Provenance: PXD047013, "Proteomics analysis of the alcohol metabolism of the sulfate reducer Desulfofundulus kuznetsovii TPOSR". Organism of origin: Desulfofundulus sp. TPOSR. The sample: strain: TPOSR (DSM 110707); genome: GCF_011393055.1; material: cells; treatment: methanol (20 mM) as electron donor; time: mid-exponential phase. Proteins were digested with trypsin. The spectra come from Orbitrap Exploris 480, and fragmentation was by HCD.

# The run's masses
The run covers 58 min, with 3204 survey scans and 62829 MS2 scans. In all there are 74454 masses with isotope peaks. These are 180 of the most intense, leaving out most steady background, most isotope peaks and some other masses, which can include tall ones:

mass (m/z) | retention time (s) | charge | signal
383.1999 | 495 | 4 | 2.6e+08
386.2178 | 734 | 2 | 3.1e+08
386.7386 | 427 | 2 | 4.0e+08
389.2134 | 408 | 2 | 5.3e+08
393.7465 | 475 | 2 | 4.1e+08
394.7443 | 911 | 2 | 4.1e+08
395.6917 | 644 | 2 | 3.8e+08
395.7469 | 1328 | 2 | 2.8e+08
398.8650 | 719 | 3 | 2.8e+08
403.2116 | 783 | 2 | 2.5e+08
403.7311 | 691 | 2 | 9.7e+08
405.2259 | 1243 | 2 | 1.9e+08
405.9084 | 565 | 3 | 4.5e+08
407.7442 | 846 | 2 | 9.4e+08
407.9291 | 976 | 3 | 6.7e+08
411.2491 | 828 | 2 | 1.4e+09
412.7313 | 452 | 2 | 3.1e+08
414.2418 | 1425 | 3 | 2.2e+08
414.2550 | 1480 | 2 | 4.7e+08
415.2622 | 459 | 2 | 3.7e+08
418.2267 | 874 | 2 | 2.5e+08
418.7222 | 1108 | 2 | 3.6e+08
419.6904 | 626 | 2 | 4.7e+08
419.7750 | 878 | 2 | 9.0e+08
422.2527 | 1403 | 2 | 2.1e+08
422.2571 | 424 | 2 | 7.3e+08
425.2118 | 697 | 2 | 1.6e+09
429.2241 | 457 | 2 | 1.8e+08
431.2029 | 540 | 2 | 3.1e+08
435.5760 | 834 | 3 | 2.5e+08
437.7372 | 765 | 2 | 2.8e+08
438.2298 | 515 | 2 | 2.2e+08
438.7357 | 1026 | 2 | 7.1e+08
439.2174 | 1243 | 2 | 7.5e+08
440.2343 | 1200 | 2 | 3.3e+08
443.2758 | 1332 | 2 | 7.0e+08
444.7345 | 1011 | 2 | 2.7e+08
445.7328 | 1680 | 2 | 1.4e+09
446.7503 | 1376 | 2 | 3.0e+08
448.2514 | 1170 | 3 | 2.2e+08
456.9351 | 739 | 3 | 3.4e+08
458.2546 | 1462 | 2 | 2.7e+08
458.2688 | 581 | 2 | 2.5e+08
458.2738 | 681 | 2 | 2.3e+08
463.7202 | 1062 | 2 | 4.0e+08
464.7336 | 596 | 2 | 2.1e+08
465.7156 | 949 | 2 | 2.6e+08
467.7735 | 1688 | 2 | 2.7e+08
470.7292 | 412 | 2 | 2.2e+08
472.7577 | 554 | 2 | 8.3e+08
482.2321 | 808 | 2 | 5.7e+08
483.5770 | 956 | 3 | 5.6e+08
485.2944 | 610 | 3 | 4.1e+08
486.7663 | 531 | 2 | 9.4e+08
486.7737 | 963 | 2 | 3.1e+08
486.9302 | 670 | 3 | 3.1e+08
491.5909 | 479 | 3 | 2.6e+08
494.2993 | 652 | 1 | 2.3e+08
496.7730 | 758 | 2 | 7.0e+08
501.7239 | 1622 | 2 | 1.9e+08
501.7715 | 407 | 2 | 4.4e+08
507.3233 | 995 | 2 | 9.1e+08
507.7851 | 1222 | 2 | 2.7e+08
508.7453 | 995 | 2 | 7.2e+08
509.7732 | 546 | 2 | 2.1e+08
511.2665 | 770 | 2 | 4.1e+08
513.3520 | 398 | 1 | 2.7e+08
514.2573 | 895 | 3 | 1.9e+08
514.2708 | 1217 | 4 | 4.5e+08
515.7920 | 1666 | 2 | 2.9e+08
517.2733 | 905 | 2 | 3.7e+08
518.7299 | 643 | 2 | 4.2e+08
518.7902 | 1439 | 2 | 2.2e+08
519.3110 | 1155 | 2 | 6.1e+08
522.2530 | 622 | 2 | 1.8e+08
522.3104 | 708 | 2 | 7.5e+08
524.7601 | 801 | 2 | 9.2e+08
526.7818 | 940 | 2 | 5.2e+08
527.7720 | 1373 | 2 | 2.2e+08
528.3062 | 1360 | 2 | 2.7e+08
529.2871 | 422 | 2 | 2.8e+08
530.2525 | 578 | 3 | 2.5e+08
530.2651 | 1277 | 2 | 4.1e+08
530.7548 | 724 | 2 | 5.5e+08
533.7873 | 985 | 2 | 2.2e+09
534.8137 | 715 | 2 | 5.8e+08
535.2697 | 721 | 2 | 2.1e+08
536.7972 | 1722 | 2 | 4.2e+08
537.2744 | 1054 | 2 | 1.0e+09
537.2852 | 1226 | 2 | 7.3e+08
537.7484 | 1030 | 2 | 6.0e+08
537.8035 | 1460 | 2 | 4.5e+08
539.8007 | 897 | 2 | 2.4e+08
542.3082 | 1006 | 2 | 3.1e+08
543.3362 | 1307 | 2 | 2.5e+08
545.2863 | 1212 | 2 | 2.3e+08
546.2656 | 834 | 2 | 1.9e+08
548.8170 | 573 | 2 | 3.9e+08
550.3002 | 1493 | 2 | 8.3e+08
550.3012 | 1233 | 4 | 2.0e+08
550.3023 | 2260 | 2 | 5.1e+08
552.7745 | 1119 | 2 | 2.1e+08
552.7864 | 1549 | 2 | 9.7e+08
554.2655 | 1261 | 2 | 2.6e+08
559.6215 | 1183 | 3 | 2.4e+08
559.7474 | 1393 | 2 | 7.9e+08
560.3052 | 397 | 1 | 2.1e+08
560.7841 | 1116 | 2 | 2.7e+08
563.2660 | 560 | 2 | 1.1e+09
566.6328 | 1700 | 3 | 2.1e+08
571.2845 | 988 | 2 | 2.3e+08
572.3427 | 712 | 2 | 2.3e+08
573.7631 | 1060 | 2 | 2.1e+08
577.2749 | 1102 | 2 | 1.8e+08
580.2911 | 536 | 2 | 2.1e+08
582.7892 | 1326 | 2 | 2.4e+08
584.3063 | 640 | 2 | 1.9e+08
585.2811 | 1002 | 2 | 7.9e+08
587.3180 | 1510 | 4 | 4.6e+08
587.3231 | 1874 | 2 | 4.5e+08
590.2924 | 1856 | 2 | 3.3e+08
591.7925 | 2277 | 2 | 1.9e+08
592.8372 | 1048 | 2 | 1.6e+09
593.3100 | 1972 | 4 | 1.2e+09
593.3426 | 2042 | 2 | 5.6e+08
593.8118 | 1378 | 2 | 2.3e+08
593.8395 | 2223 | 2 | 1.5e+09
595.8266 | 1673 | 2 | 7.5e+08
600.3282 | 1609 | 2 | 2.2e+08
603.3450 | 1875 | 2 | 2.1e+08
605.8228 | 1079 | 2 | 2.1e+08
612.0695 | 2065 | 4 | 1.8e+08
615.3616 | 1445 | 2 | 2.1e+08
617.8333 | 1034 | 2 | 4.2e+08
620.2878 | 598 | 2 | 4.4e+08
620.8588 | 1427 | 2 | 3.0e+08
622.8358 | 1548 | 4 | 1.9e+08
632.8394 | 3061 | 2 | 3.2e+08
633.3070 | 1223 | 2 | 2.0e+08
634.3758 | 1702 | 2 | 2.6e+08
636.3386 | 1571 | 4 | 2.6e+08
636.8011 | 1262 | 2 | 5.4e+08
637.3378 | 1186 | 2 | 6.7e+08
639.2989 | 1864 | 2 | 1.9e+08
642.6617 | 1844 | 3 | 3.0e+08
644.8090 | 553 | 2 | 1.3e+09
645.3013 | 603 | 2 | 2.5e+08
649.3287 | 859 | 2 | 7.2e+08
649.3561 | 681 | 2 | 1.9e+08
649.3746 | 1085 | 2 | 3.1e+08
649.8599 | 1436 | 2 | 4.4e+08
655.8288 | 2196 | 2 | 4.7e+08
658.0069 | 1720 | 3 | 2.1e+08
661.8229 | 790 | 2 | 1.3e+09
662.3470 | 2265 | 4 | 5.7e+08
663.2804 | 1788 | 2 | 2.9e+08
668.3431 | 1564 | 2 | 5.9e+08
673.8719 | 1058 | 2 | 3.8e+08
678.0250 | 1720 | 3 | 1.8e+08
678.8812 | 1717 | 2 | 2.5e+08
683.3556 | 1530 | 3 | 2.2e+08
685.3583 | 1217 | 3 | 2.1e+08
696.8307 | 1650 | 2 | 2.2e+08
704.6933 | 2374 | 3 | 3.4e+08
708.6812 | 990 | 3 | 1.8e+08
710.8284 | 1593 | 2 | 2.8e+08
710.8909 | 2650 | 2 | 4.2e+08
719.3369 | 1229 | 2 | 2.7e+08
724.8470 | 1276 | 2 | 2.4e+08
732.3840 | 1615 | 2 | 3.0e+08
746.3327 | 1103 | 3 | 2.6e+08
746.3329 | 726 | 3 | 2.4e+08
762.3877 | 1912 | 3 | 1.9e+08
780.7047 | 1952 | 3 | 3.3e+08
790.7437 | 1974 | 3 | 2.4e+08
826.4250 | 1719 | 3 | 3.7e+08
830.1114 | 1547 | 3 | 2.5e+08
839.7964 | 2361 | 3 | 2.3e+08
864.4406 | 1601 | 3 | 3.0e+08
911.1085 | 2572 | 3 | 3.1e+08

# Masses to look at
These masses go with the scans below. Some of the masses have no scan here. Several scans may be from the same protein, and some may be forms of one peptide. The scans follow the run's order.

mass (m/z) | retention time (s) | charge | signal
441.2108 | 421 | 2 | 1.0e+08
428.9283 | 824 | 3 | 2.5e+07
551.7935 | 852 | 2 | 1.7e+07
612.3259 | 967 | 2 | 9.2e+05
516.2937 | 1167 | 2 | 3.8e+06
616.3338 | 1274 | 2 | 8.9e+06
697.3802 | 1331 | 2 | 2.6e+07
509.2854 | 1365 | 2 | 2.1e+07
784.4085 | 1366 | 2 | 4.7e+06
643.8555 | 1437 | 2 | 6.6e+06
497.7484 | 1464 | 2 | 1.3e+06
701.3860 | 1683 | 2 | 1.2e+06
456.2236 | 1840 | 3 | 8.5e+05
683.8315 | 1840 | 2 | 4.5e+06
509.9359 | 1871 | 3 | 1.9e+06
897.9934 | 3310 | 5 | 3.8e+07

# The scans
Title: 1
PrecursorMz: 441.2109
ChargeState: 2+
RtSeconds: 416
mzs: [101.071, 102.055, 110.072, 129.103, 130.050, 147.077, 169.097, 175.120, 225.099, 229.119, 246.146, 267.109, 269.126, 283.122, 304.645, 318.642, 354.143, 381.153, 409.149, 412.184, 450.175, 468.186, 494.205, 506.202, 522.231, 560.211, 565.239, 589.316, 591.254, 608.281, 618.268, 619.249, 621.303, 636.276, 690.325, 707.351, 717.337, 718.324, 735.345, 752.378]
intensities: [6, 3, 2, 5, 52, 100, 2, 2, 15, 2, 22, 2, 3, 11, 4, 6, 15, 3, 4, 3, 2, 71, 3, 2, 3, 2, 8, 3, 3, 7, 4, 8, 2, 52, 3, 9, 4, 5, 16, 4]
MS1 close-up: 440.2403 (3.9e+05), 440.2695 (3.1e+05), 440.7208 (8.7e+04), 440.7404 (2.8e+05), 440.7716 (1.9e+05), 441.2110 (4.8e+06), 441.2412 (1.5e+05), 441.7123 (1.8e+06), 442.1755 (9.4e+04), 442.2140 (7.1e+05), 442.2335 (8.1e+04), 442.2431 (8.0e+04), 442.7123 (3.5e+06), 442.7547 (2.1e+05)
What it could be: {"SHENPAVQ": "99%"}
Labelled peaks:
147.077,y1
246.146,y2
225.099,b2
354.143,b3
468.186,b4
565.239,b5
283.122,b5^2
636.276,b6
318.642,b6^2
735.345,b7
130.050,y1-NH3
229.119,y2-NH3
450.175,b4-H2O
618.268,b6-H2O
619.249,b6-NH3
717.337,b7-H2O
718.324,b7-NH3
608.281,a6
707.351,a7
169.097,int PA
267.109,int HE
381.153,int HEN
412.184,int ENPA
101.071,immonium Q
102.055,immonium E
110.072,immonium H

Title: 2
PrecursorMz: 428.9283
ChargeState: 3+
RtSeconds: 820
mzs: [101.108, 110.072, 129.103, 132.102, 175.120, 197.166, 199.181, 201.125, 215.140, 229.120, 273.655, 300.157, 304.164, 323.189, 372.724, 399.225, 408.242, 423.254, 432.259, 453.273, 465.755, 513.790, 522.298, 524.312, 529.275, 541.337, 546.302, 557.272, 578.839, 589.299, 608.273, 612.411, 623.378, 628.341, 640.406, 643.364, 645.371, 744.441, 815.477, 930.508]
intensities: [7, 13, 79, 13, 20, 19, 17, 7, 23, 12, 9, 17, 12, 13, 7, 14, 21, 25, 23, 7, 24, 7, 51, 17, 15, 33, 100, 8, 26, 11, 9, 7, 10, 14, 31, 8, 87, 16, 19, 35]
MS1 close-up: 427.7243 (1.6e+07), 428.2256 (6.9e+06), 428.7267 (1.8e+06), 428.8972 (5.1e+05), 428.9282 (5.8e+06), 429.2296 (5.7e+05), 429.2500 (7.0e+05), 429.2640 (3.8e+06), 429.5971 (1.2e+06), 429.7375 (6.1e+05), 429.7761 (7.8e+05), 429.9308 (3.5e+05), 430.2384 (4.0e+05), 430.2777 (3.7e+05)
What it could be: unknown

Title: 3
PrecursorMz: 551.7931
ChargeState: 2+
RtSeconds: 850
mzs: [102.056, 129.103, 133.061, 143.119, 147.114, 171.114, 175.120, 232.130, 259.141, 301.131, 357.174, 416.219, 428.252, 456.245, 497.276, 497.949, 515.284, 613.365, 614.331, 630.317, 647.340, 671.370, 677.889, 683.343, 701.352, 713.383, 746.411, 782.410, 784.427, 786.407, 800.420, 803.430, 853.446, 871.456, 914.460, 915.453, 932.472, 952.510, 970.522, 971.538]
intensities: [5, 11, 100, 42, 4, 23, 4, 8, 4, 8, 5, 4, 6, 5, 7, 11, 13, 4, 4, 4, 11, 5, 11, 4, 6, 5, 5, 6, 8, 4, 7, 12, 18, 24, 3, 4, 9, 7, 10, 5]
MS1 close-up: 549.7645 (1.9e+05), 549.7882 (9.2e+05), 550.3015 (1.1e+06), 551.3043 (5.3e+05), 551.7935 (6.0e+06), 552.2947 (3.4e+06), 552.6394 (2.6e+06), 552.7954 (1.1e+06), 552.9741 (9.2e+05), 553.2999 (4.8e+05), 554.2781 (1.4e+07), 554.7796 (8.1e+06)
What it could be: {"GLEGVKEASVN": "99%"}
Labelled peaks:
133.061,y1
232.130,y2
647.340,y6
746.411,y7
803.430,y8
932.472,y9
171.114,b2
456.245,b5
713.383,b7
784.427,b8
871.456,b9
970.522,b10
630.317,y6-NH3
786.407,y8-NH3
914.460,y9-H2O
915.453,y9-NH3
853.446,b9-H2O
952.510,b10-H2O
143.119,a2
428.252,a5
416.219,int KEAS
102.056,immonium E

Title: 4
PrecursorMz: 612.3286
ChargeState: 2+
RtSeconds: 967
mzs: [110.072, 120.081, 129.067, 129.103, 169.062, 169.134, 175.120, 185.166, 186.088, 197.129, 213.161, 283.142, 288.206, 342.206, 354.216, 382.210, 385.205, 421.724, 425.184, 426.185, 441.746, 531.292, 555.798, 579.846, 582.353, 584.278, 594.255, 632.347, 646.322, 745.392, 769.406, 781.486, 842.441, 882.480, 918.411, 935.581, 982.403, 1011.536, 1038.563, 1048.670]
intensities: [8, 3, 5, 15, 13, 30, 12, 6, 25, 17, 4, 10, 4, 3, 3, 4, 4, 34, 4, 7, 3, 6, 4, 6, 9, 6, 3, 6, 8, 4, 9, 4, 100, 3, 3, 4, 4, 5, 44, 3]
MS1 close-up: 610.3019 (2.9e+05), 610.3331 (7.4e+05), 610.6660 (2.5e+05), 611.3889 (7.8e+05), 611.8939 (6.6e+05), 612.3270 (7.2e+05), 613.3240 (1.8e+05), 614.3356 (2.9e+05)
What it could be: {"GQPVPVDNEIR": "99%"}
Labelled peaks:
175.120,y1
288.206,y2
531.292,y4
646.322,y5
745.392,y6
842.441,y7
421.724,y7^2
1038.563,y9
186.088,b2
283.142,b3
382.210,b4
169.062,b2-NH3
354.216,a4
169.134,int PV-CO
197.129,int PV

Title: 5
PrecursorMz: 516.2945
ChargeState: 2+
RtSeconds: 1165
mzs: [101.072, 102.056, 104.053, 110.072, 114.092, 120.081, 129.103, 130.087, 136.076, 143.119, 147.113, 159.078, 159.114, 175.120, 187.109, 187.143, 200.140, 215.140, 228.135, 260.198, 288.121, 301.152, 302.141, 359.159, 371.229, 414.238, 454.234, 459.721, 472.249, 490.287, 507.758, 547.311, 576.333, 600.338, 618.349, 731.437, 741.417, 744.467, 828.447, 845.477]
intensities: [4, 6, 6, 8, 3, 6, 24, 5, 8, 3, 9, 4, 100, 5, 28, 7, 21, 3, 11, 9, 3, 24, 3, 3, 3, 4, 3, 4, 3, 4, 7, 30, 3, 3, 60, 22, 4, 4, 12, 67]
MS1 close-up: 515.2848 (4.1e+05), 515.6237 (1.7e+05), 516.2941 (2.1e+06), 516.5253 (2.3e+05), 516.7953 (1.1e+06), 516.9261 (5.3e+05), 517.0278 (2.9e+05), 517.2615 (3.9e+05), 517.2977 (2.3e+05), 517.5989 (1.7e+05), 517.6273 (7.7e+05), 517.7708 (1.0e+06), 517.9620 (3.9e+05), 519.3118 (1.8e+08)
What it could be: {"SVNLAGTELK": "99%"}
Labelled peaks:
147.113,y1
260.198,y2
490.287,y4
547.311,y5
618.349,y6
731.437,y7
845.477,y8
187.109,b2
301.152,b3
414.238,b4
129.103,y1-H2O
130.087,y1-NH3
371.229,y3-H2O
600.338,y6-H2O
828.447,y8-NH3
159.114,a2
159.078,int GT
200.140,int NL-CO
228.135,int NL
288.121,int GTE
359.159,int AGTE
102.056,immonium E

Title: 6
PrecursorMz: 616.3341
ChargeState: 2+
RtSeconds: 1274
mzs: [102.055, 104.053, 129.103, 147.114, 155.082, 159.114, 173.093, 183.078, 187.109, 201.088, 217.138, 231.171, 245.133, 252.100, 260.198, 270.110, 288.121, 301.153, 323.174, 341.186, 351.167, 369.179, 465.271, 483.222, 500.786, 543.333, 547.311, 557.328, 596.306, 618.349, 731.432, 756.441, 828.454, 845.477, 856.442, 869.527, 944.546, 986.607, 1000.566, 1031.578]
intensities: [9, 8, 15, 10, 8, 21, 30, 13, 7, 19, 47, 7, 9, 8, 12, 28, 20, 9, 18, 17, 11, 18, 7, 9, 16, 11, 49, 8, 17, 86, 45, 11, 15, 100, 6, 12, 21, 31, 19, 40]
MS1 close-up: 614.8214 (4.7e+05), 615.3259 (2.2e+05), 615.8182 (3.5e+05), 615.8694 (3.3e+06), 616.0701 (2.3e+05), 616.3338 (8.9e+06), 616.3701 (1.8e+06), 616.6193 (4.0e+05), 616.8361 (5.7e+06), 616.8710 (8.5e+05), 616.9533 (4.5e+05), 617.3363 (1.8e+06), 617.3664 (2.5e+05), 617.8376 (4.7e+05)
Compared with scan 5, this peptide measures about 200.08 Da heavier. Recurring here: scan 5's y1, y2, y5, y6, y7 and y8.
What it could be: {"EASVNLAGTELK": "99%"}
Labelled peaks:
147.114,y1
260.198,y2
547.311,y5
618.349,y6
731.432,y7
845.477,y8
944.546,y9
1031.578,y10
201.088,b2
288.121,b3
129.103,y1-H2O
828.454,y8-NH3
183.078,b2-H2O
270.110,b3-H2O
369.179,b4-H2O
483.222,b5-H2O
596.306,b6-H2O
102.055,a1
173.093,a2
159.114,int SV-CO
187.109,int SV
301.153,int SVN

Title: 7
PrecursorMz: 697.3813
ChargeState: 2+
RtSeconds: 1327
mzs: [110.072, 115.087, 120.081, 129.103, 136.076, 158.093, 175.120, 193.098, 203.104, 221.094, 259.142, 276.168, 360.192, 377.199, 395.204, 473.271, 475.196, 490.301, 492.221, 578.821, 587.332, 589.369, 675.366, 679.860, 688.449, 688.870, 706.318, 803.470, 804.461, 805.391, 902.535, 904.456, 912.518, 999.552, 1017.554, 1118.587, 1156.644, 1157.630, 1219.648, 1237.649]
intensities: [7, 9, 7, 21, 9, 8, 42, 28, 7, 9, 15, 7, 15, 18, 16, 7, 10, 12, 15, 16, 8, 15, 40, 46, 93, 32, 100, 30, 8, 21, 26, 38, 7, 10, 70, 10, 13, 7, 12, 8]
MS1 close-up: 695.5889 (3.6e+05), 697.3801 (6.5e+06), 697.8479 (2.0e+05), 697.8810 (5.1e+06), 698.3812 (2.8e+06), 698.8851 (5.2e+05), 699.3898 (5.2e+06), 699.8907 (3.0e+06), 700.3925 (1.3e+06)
What it could be: {"GYRDVDVVLTTR": "99%"}
Labelled peaks:
175.120,y1
276.168,y2
490.301,y4
589.369,y5
803.470,y7
902.535,y8
587.332,y10^2
221.094,b2
377.199,b3
492.221,b4
706.318,b6
805.391,b7
904.456,b8
1017.554,b9
1118.587,b10
1219.648,b11
158.093,y1-NH3
259.142,y2-NH3
360.192,y3-NH3
473.271,y4-NH3
999.552,y9-H2O
1156.644,y10-NH3
578.821,y10-NH3^2
475.196,b4-NH3
193.098,a2
688.870,prec-NH3^2
203.104,int TT
136.076,immonium Y

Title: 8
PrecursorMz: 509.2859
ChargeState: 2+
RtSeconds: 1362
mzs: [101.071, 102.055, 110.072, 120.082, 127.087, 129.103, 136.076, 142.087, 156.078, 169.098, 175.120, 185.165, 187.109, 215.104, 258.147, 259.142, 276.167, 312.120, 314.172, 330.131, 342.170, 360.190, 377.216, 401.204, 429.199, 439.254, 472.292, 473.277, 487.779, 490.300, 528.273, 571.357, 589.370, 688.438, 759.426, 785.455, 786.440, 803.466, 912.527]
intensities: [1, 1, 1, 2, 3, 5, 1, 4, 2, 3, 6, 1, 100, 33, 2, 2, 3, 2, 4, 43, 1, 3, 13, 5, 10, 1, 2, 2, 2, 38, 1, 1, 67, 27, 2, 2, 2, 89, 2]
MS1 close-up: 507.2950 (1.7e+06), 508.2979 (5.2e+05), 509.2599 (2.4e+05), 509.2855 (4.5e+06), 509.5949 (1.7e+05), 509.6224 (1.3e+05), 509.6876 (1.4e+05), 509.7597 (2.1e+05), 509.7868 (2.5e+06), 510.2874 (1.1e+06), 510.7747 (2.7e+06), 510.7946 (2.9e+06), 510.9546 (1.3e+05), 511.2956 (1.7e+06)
Against scan 7, the neutral mass is about 376.19 Da lighter. Recurring here: scan 7's y1, y2, y4, y5 and y7. Moved by the same mass: scan 7's b6 to 330.131 (b3 here), b7 to 429.199 (b4 here), b8 to 528.273 (b5 here).
What it could be: {"DVDVVLTTR": "99%"}
Labelled peaks:
175.120,y1
276.167,y2
377.216,y3
490.300,y4
589.370,y5
688.438,y6
803.466,y7
215.104,b2
330.131,b3
429.199,b4
528.273,b5
259.142,y2-NH3
360.190,y3-NH3
472.292,y4-H2O
473.277,y4-NH3
571.357,y5-H2O
785.455,y7-H2O
786.440,y7-NH3
312.120,b3-H2O
187.109,a2
401.204,a4
314.172,int VDV

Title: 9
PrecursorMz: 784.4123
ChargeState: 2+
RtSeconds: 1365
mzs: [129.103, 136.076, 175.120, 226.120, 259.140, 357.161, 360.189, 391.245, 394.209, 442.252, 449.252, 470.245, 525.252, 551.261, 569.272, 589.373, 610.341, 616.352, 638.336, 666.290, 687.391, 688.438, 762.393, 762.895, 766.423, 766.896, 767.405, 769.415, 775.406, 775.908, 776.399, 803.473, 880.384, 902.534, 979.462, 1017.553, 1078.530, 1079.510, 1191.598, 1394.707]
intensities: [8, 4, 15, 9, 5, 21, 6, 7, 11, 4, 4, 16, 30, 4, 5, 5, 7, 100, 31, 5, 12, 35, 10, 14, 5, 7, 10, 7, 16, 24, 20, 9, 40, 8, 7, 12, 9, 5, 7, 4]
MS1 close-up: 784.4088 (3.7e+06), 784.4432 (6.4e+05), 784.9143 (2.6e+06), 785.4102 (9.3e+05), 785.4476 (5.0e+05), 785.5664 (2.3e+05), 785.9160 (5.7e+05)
Compared with scan 7, the neutral mass is about 174.06 Da heavier. Shared peaks include scan 7's y1, y5, y7 and y8. Shifted by that mass: scan 7's b3 to 551.261 (b5 here), b4 to 666.290 (b6 here), b6 to 880.384 (b8 here), b7 to 979.462 (b9 here), b8 to 1078.530 (b10 here).
What it could be: {"SSGYRDVDVVLTTR": "99%"}
Labelled peaks:
175.120,y1
589.373,y5
688.438,y6
803.473,y7
902.534,y8
1017.553,y9
551.261,b5
666.290,b6
880.384,b8
979.462,b9
1078.530,b10
1191.598,b11
259.140,y2-NH3
360.189,y3-NH3
775.406,prec-H2O^2
775.908,prec-NH3^2
136.076,immonium Y

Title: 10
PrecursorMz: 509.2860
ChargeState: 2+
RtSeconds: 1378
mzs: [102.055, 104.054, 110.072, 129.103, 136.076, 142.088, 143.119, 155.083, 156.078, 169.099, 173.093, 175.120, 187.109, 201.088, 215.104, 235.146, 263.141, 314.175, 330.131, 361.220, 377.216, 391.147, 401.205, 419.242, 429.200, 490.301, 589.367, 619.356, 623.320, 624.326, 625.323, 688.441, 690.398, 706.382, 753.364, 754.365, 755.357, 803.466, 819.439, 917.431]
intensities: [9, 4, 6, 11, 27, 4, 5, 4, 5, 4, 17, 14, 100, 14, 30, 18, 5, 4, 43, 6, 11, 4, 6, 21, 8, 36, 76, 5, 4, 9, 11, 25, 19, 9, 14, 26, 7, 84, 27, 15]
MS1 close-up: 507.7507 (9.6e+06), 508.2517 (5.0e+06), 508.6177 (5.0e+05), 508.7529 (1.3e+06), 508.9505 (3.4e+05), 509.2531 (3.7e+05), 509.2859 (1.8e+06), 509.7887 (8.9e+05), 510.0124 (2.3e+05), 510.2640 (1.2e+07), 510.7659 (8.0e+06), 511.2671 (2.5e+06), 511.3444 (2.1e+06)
The same precursor as scan 8 and at about the same time. Shared peaks include scan 8's b3, b4, y1, y3, y4, y5, y6 and y7.
What it could be: {"DVDVVLTTR": "99%"}
Labelled peaks:
175.120,y1
377.216,y3
490.301,y4
589.367,y5
688.441,y6
803.466,y7
215.104,b2
330.131,b3
429.200,b4
187.109,a2
401.205,a4
314.175,int VDV

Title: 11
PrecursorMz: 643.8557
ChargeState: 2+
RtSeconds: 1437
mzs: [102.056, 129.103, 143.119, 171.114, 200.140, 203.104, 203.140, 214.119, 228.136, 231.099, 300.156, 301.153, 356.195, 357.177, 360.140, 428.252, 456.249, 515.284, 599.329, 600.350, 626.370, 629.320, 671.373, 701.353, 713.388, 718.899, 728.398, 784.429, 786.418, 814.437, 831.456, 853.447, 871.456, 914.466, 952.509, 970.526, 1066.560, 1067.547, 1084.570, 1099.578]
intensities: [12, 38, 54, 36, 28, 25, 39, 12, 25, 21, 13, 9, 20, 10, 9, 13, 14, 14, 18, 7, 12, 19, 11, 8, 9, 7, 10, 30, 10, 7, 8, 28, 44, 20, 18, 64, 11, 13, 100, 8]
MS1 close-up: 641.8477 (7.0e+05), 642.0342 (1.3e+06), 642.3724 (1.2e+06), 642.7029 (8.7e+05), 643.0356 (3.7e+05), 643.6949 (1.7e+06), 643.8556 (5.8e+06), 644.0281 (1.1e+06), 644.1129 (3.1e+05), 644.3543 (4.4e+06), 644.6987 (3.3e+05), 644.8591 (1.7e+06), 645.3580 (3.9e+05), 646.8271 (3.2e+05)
Relative to scan 3, the neutral mass is about 184.13 Da heavier. Shared peaks include that scan's b2, b5, b7, b8, b9 and b10. Moved by the same mass: that scan's y6 to 831.456 (y8 here).
What it could be: {"GLEGVKEASVNLA": "99%"}
Labelled peaks:
203.140,y2
831.456,y8
171.114,b2
300.156,b3
357.177,b4
456.249,b5
713.388,b7
784.429,b8
871.456,b9
970.526,b10
1084.570,b11
599.329,b12^2
814.437,y8-NH3
1099.578,y11-NH3
853.447,b9-H2O
952.509,b10-H2O
1066.560,b11-H2O
1067.547,b11-NH3
143.119,a2
428.252,a5
200.140,int NL-CO
214.119,int VN
228.136,int NL
301.153,int SVN
102.056,immonium E

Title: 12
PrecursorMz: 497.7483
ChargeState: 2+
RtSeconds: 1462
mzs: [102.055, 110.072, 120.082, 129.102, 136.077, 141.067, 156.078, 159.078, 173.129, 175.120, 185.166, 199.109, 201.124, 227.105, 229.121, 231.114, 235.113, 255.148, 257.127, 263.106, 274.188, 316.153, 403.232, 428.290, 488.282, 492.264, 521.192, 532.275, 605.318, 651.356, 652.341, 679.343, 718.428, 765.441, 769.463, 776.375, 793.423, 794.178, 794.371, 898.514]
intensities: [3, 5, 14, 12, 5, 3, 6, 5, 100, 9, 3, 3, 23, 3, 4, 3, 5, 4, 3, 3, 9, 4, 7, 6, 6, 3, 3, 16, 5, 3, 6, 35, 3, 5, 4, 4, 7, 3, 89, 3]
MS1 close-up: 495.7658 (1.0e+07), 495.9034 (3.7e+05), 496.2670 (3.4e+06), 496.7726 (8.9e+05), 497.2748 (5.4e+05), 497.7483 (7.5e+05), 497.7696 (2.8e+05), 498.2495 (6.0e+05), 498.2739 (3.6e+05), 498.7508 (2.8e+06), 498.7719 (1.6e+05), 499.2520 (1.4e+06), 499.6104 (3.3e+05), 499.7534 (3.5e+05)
What it could be: {"SLDFEEVR": "99%"}
Labelled peaks:
175.120,y1
274.188,y2
403.232,y3
532.275,y4
679.343,y5
794.371,y6
201.124,b2
316.153,b3
173.129,a2
229.121,int LD
263.106,int DF
521.192,int DFEE
102.055,immonium E
120.082,immonium F

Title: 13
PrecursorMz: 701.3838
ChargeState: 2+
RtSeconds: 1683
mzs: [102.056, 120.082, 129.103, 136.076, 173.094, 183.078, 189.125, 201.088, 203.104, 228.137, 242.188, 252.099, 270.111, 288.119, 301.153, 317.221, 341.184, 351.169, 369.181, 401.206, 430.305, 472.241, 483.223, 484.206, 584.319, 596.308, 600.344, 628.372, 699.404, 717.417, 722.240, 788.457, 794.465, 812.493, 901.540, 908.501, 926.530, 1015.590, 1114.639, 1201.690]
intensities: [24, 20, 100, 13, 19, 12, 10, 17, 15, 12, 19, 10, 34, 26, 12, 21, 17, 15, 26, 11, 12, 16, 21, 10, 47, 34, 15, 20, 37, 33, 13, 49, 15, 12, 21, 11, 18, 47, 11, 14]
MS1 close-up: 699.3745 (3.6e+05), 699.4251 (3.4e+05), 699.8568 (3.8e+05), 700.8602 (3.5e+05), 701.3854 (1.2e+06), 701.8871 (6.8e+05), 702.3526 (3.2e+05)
Against scan 6, this peptide measures about 170.10 Da heavier. Recurring here: scan 6's b2 and b3. Shifted by that mass: scan 6's y1 to 317.221 (y3 here), y2 to 430.305 (y4 here), y5 to 717.417 (y7 here), y6 to 788.457 (y8 here), y7 to 901.540 (y9 here).
What it could be: {"EASVNLAGTELKVA": "99%"}
Labelled peaks:
189.125,y2
317.221,y3
430.305,y4
717.417,y7
788.457,y8
901.540,y9
1015.590,y10
1114.639,y11
1201.690,y12
201.088,b2
288.119,b3
699.404,y7-H2O
183.078,b2-H2O
270.111,b3-H2O
369.181,b4-H2O
483.223,b5-H2O
484.206,b5-NH3
596.308,b6-H2O
102.056,a1
173.094,a2
228.137,int NL
242.188,int LK
301.153,int SVN
401.206,int GTEL

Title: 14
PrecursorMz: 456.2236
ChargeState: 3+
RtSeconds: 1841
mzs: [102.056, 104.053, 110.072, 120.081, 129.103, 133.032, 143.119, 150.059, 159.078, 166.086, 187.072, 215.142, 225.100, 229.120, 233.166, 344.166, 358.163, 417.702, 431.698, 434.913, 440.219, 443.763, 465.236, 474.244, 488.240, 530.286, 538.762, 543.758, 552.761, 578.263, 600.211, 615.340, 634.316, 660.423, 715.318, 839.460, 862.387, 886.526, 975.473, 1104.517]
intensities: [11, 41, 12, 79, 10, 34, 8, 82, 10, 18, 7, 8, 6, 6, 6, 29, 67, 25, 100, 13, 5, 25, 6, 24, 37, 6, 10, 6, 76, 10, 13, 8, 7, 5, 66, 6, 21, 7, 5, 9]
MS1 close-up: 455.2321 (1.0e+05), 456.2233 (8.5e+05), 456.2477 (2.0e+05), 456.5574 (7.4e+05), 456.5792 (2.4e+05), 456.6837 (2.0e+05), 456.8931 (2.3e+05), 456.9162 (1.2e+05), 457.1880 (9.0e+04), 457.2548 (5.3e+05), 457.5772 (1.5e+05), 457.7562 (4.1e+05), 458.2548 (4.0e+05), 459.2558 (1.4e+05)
What it could be: {"EREYHFIEIM": "99%"}
Labelled peaks:
150.059,y1
578.263,b4
715.318,b5
358.163,b5^2
862.387,b6
431.698,b6^2
975.473,b7
488.240,b7^2
1104.517,b8
552.761,b8^2
543.758,b8-H2O^2
102.056,a1
104.053,immonium M
110.072,immonium H
120.081,immonium F

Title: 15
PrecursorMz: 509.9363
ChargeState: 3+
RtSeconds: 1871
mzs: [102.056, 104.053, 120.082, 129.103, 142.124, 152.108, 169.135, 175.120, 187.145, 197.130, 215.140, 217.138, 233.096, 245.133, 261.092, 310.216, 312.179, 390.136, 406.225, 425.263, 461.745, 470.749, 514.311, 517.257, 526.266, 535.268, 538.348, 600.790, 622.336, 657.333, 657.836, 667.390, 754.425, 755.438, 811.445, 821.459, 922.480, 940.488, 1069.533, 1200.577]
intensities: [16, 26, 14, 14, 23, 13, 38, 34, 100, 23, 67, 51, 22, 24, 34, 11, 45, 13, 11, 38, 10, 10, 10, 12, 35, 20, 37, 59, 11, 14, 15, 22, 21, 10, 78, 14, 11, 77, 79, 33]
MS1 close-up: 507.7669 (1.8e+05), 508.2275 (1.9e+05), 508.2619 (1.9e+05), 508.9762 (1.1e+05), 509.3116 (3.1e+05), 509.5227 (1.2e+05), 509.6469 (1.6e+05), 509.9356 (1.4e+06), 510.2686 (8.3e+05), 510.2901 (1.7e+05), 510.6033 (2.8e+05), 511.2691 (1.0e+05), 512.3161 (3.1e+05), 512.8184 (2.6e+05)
What it could be: {"LTIMEEGSELIHR": "99%"}
Labelled peaks:
175.120,y1
312.179,y2
425.263,y3
538.348,y4
667.390,y5
754.425,y6
811.445,y7
406.225,y7^2
940.488,y8
470.749,y8^2
1069.533,y9
535.268,y9^2
1200.577,y10
600.790,y10^2
657.333,y11^2
215.140,b2
922.480,y8-H2O
461.745,y8-H2O^2
526.266,y9-H2O^2
197.130,b2-H2O
310.216,b3-H2O
187.145,a2
217.138,int IM-CO
233.096,int ME-CO
245.133,int IM
261.092,int ME
390.136,int MEE
102.056,immonium E
104.053,immonium M
657.836,y11^2 iso1

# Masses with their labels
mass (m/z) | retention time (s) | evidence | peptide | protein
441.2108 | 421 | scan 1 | SHENPAVQ | NAD(P)-dependent iron-only hydrogenase catalytic subunit (A0A1M6EME0)
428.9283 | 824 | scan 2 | not assigned | -
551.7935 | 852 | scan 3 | GLEGVKEASVN | NAD(P)-dependent iron-only hydrogenase catalytic subunit (A0A1M6EME0)
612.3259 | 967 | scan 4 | GQPVPVDNEIR | NAD(P)-dependent iron-only hydrogenase catalytic subunit (A0A1M6EME0)
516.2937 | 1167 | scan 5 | SVNLAGTELK | NAD(P)-dependent iron-only hydrogenase catalytic subunit (A0A1M6EME0)
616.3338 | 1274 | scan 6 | EASVNLAGTELK | NAD(P)-dependent iron-only hydrogenase catalytic subunit (A0A1M6EME0)
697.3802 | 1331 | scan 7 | GYRDVDVVLTTR | NAD(P)-dependent iron-only hydrogenase catalytic subunit (A0A1M6EME0)
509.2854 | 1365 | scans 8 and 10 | DVDVVLTTR | NAD(P)-dependent iron-only hydrogenase catalytic subunit (A0A1M6EME0)
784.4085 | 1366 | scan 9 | SSGYRDVDVVLTTR | NAD(P)-dependent iron-only hydrogenase catalytic subunit (A0A1M6EME0)
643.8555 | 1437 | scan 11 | GLEGVKEASVNLA | NAD(P)-dependent iron-only hydrogenase catalytic subunit (A0A1M6EME0)
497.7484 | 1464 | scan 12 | SLDFEEVR | NAD(P)-dependent iron-only hydrogenase catalytic subunit (A0A1M6EME0)
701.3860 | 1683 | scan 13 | EASVNLAGTELKVA | NAD(P)-dependent iron-only hydrogenase catalytic subunit (A0A1M6EME0)
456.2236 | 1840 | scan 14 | EREYHFIEIM | NAD(P)-dependent iron-only hydrogenase catalytic subunit (A0A1M6EME0)
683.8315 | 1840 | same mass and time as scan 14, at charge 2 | EREYHFIEIM | NAD(P)-dependent iron-only hydrogenase catalytic subunit (A0A1M6EME0)
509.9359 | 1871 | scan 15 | LTIMEEGSELIHR | NAD(P)-dependent iron-only hydrogenase catalytic subunit (A0A1M6EME0)
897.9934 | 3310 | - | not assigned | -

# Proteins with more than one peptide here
- Scans 1, 3, 4, 5, 6, 7, 8, 9, 10, 11, 12, 13, 14 and 15: 13 peptides of NAD(P)-dependent iron-only hydrogenase catalytic subunit (SAMN02745219_01250, A0A1M6EME0, Desulfofundulus thermosubterraneus). These scans cover residues 275-287, 370-383, 443-470, 489-498, 509-519 and 538-545 of its 574 residues.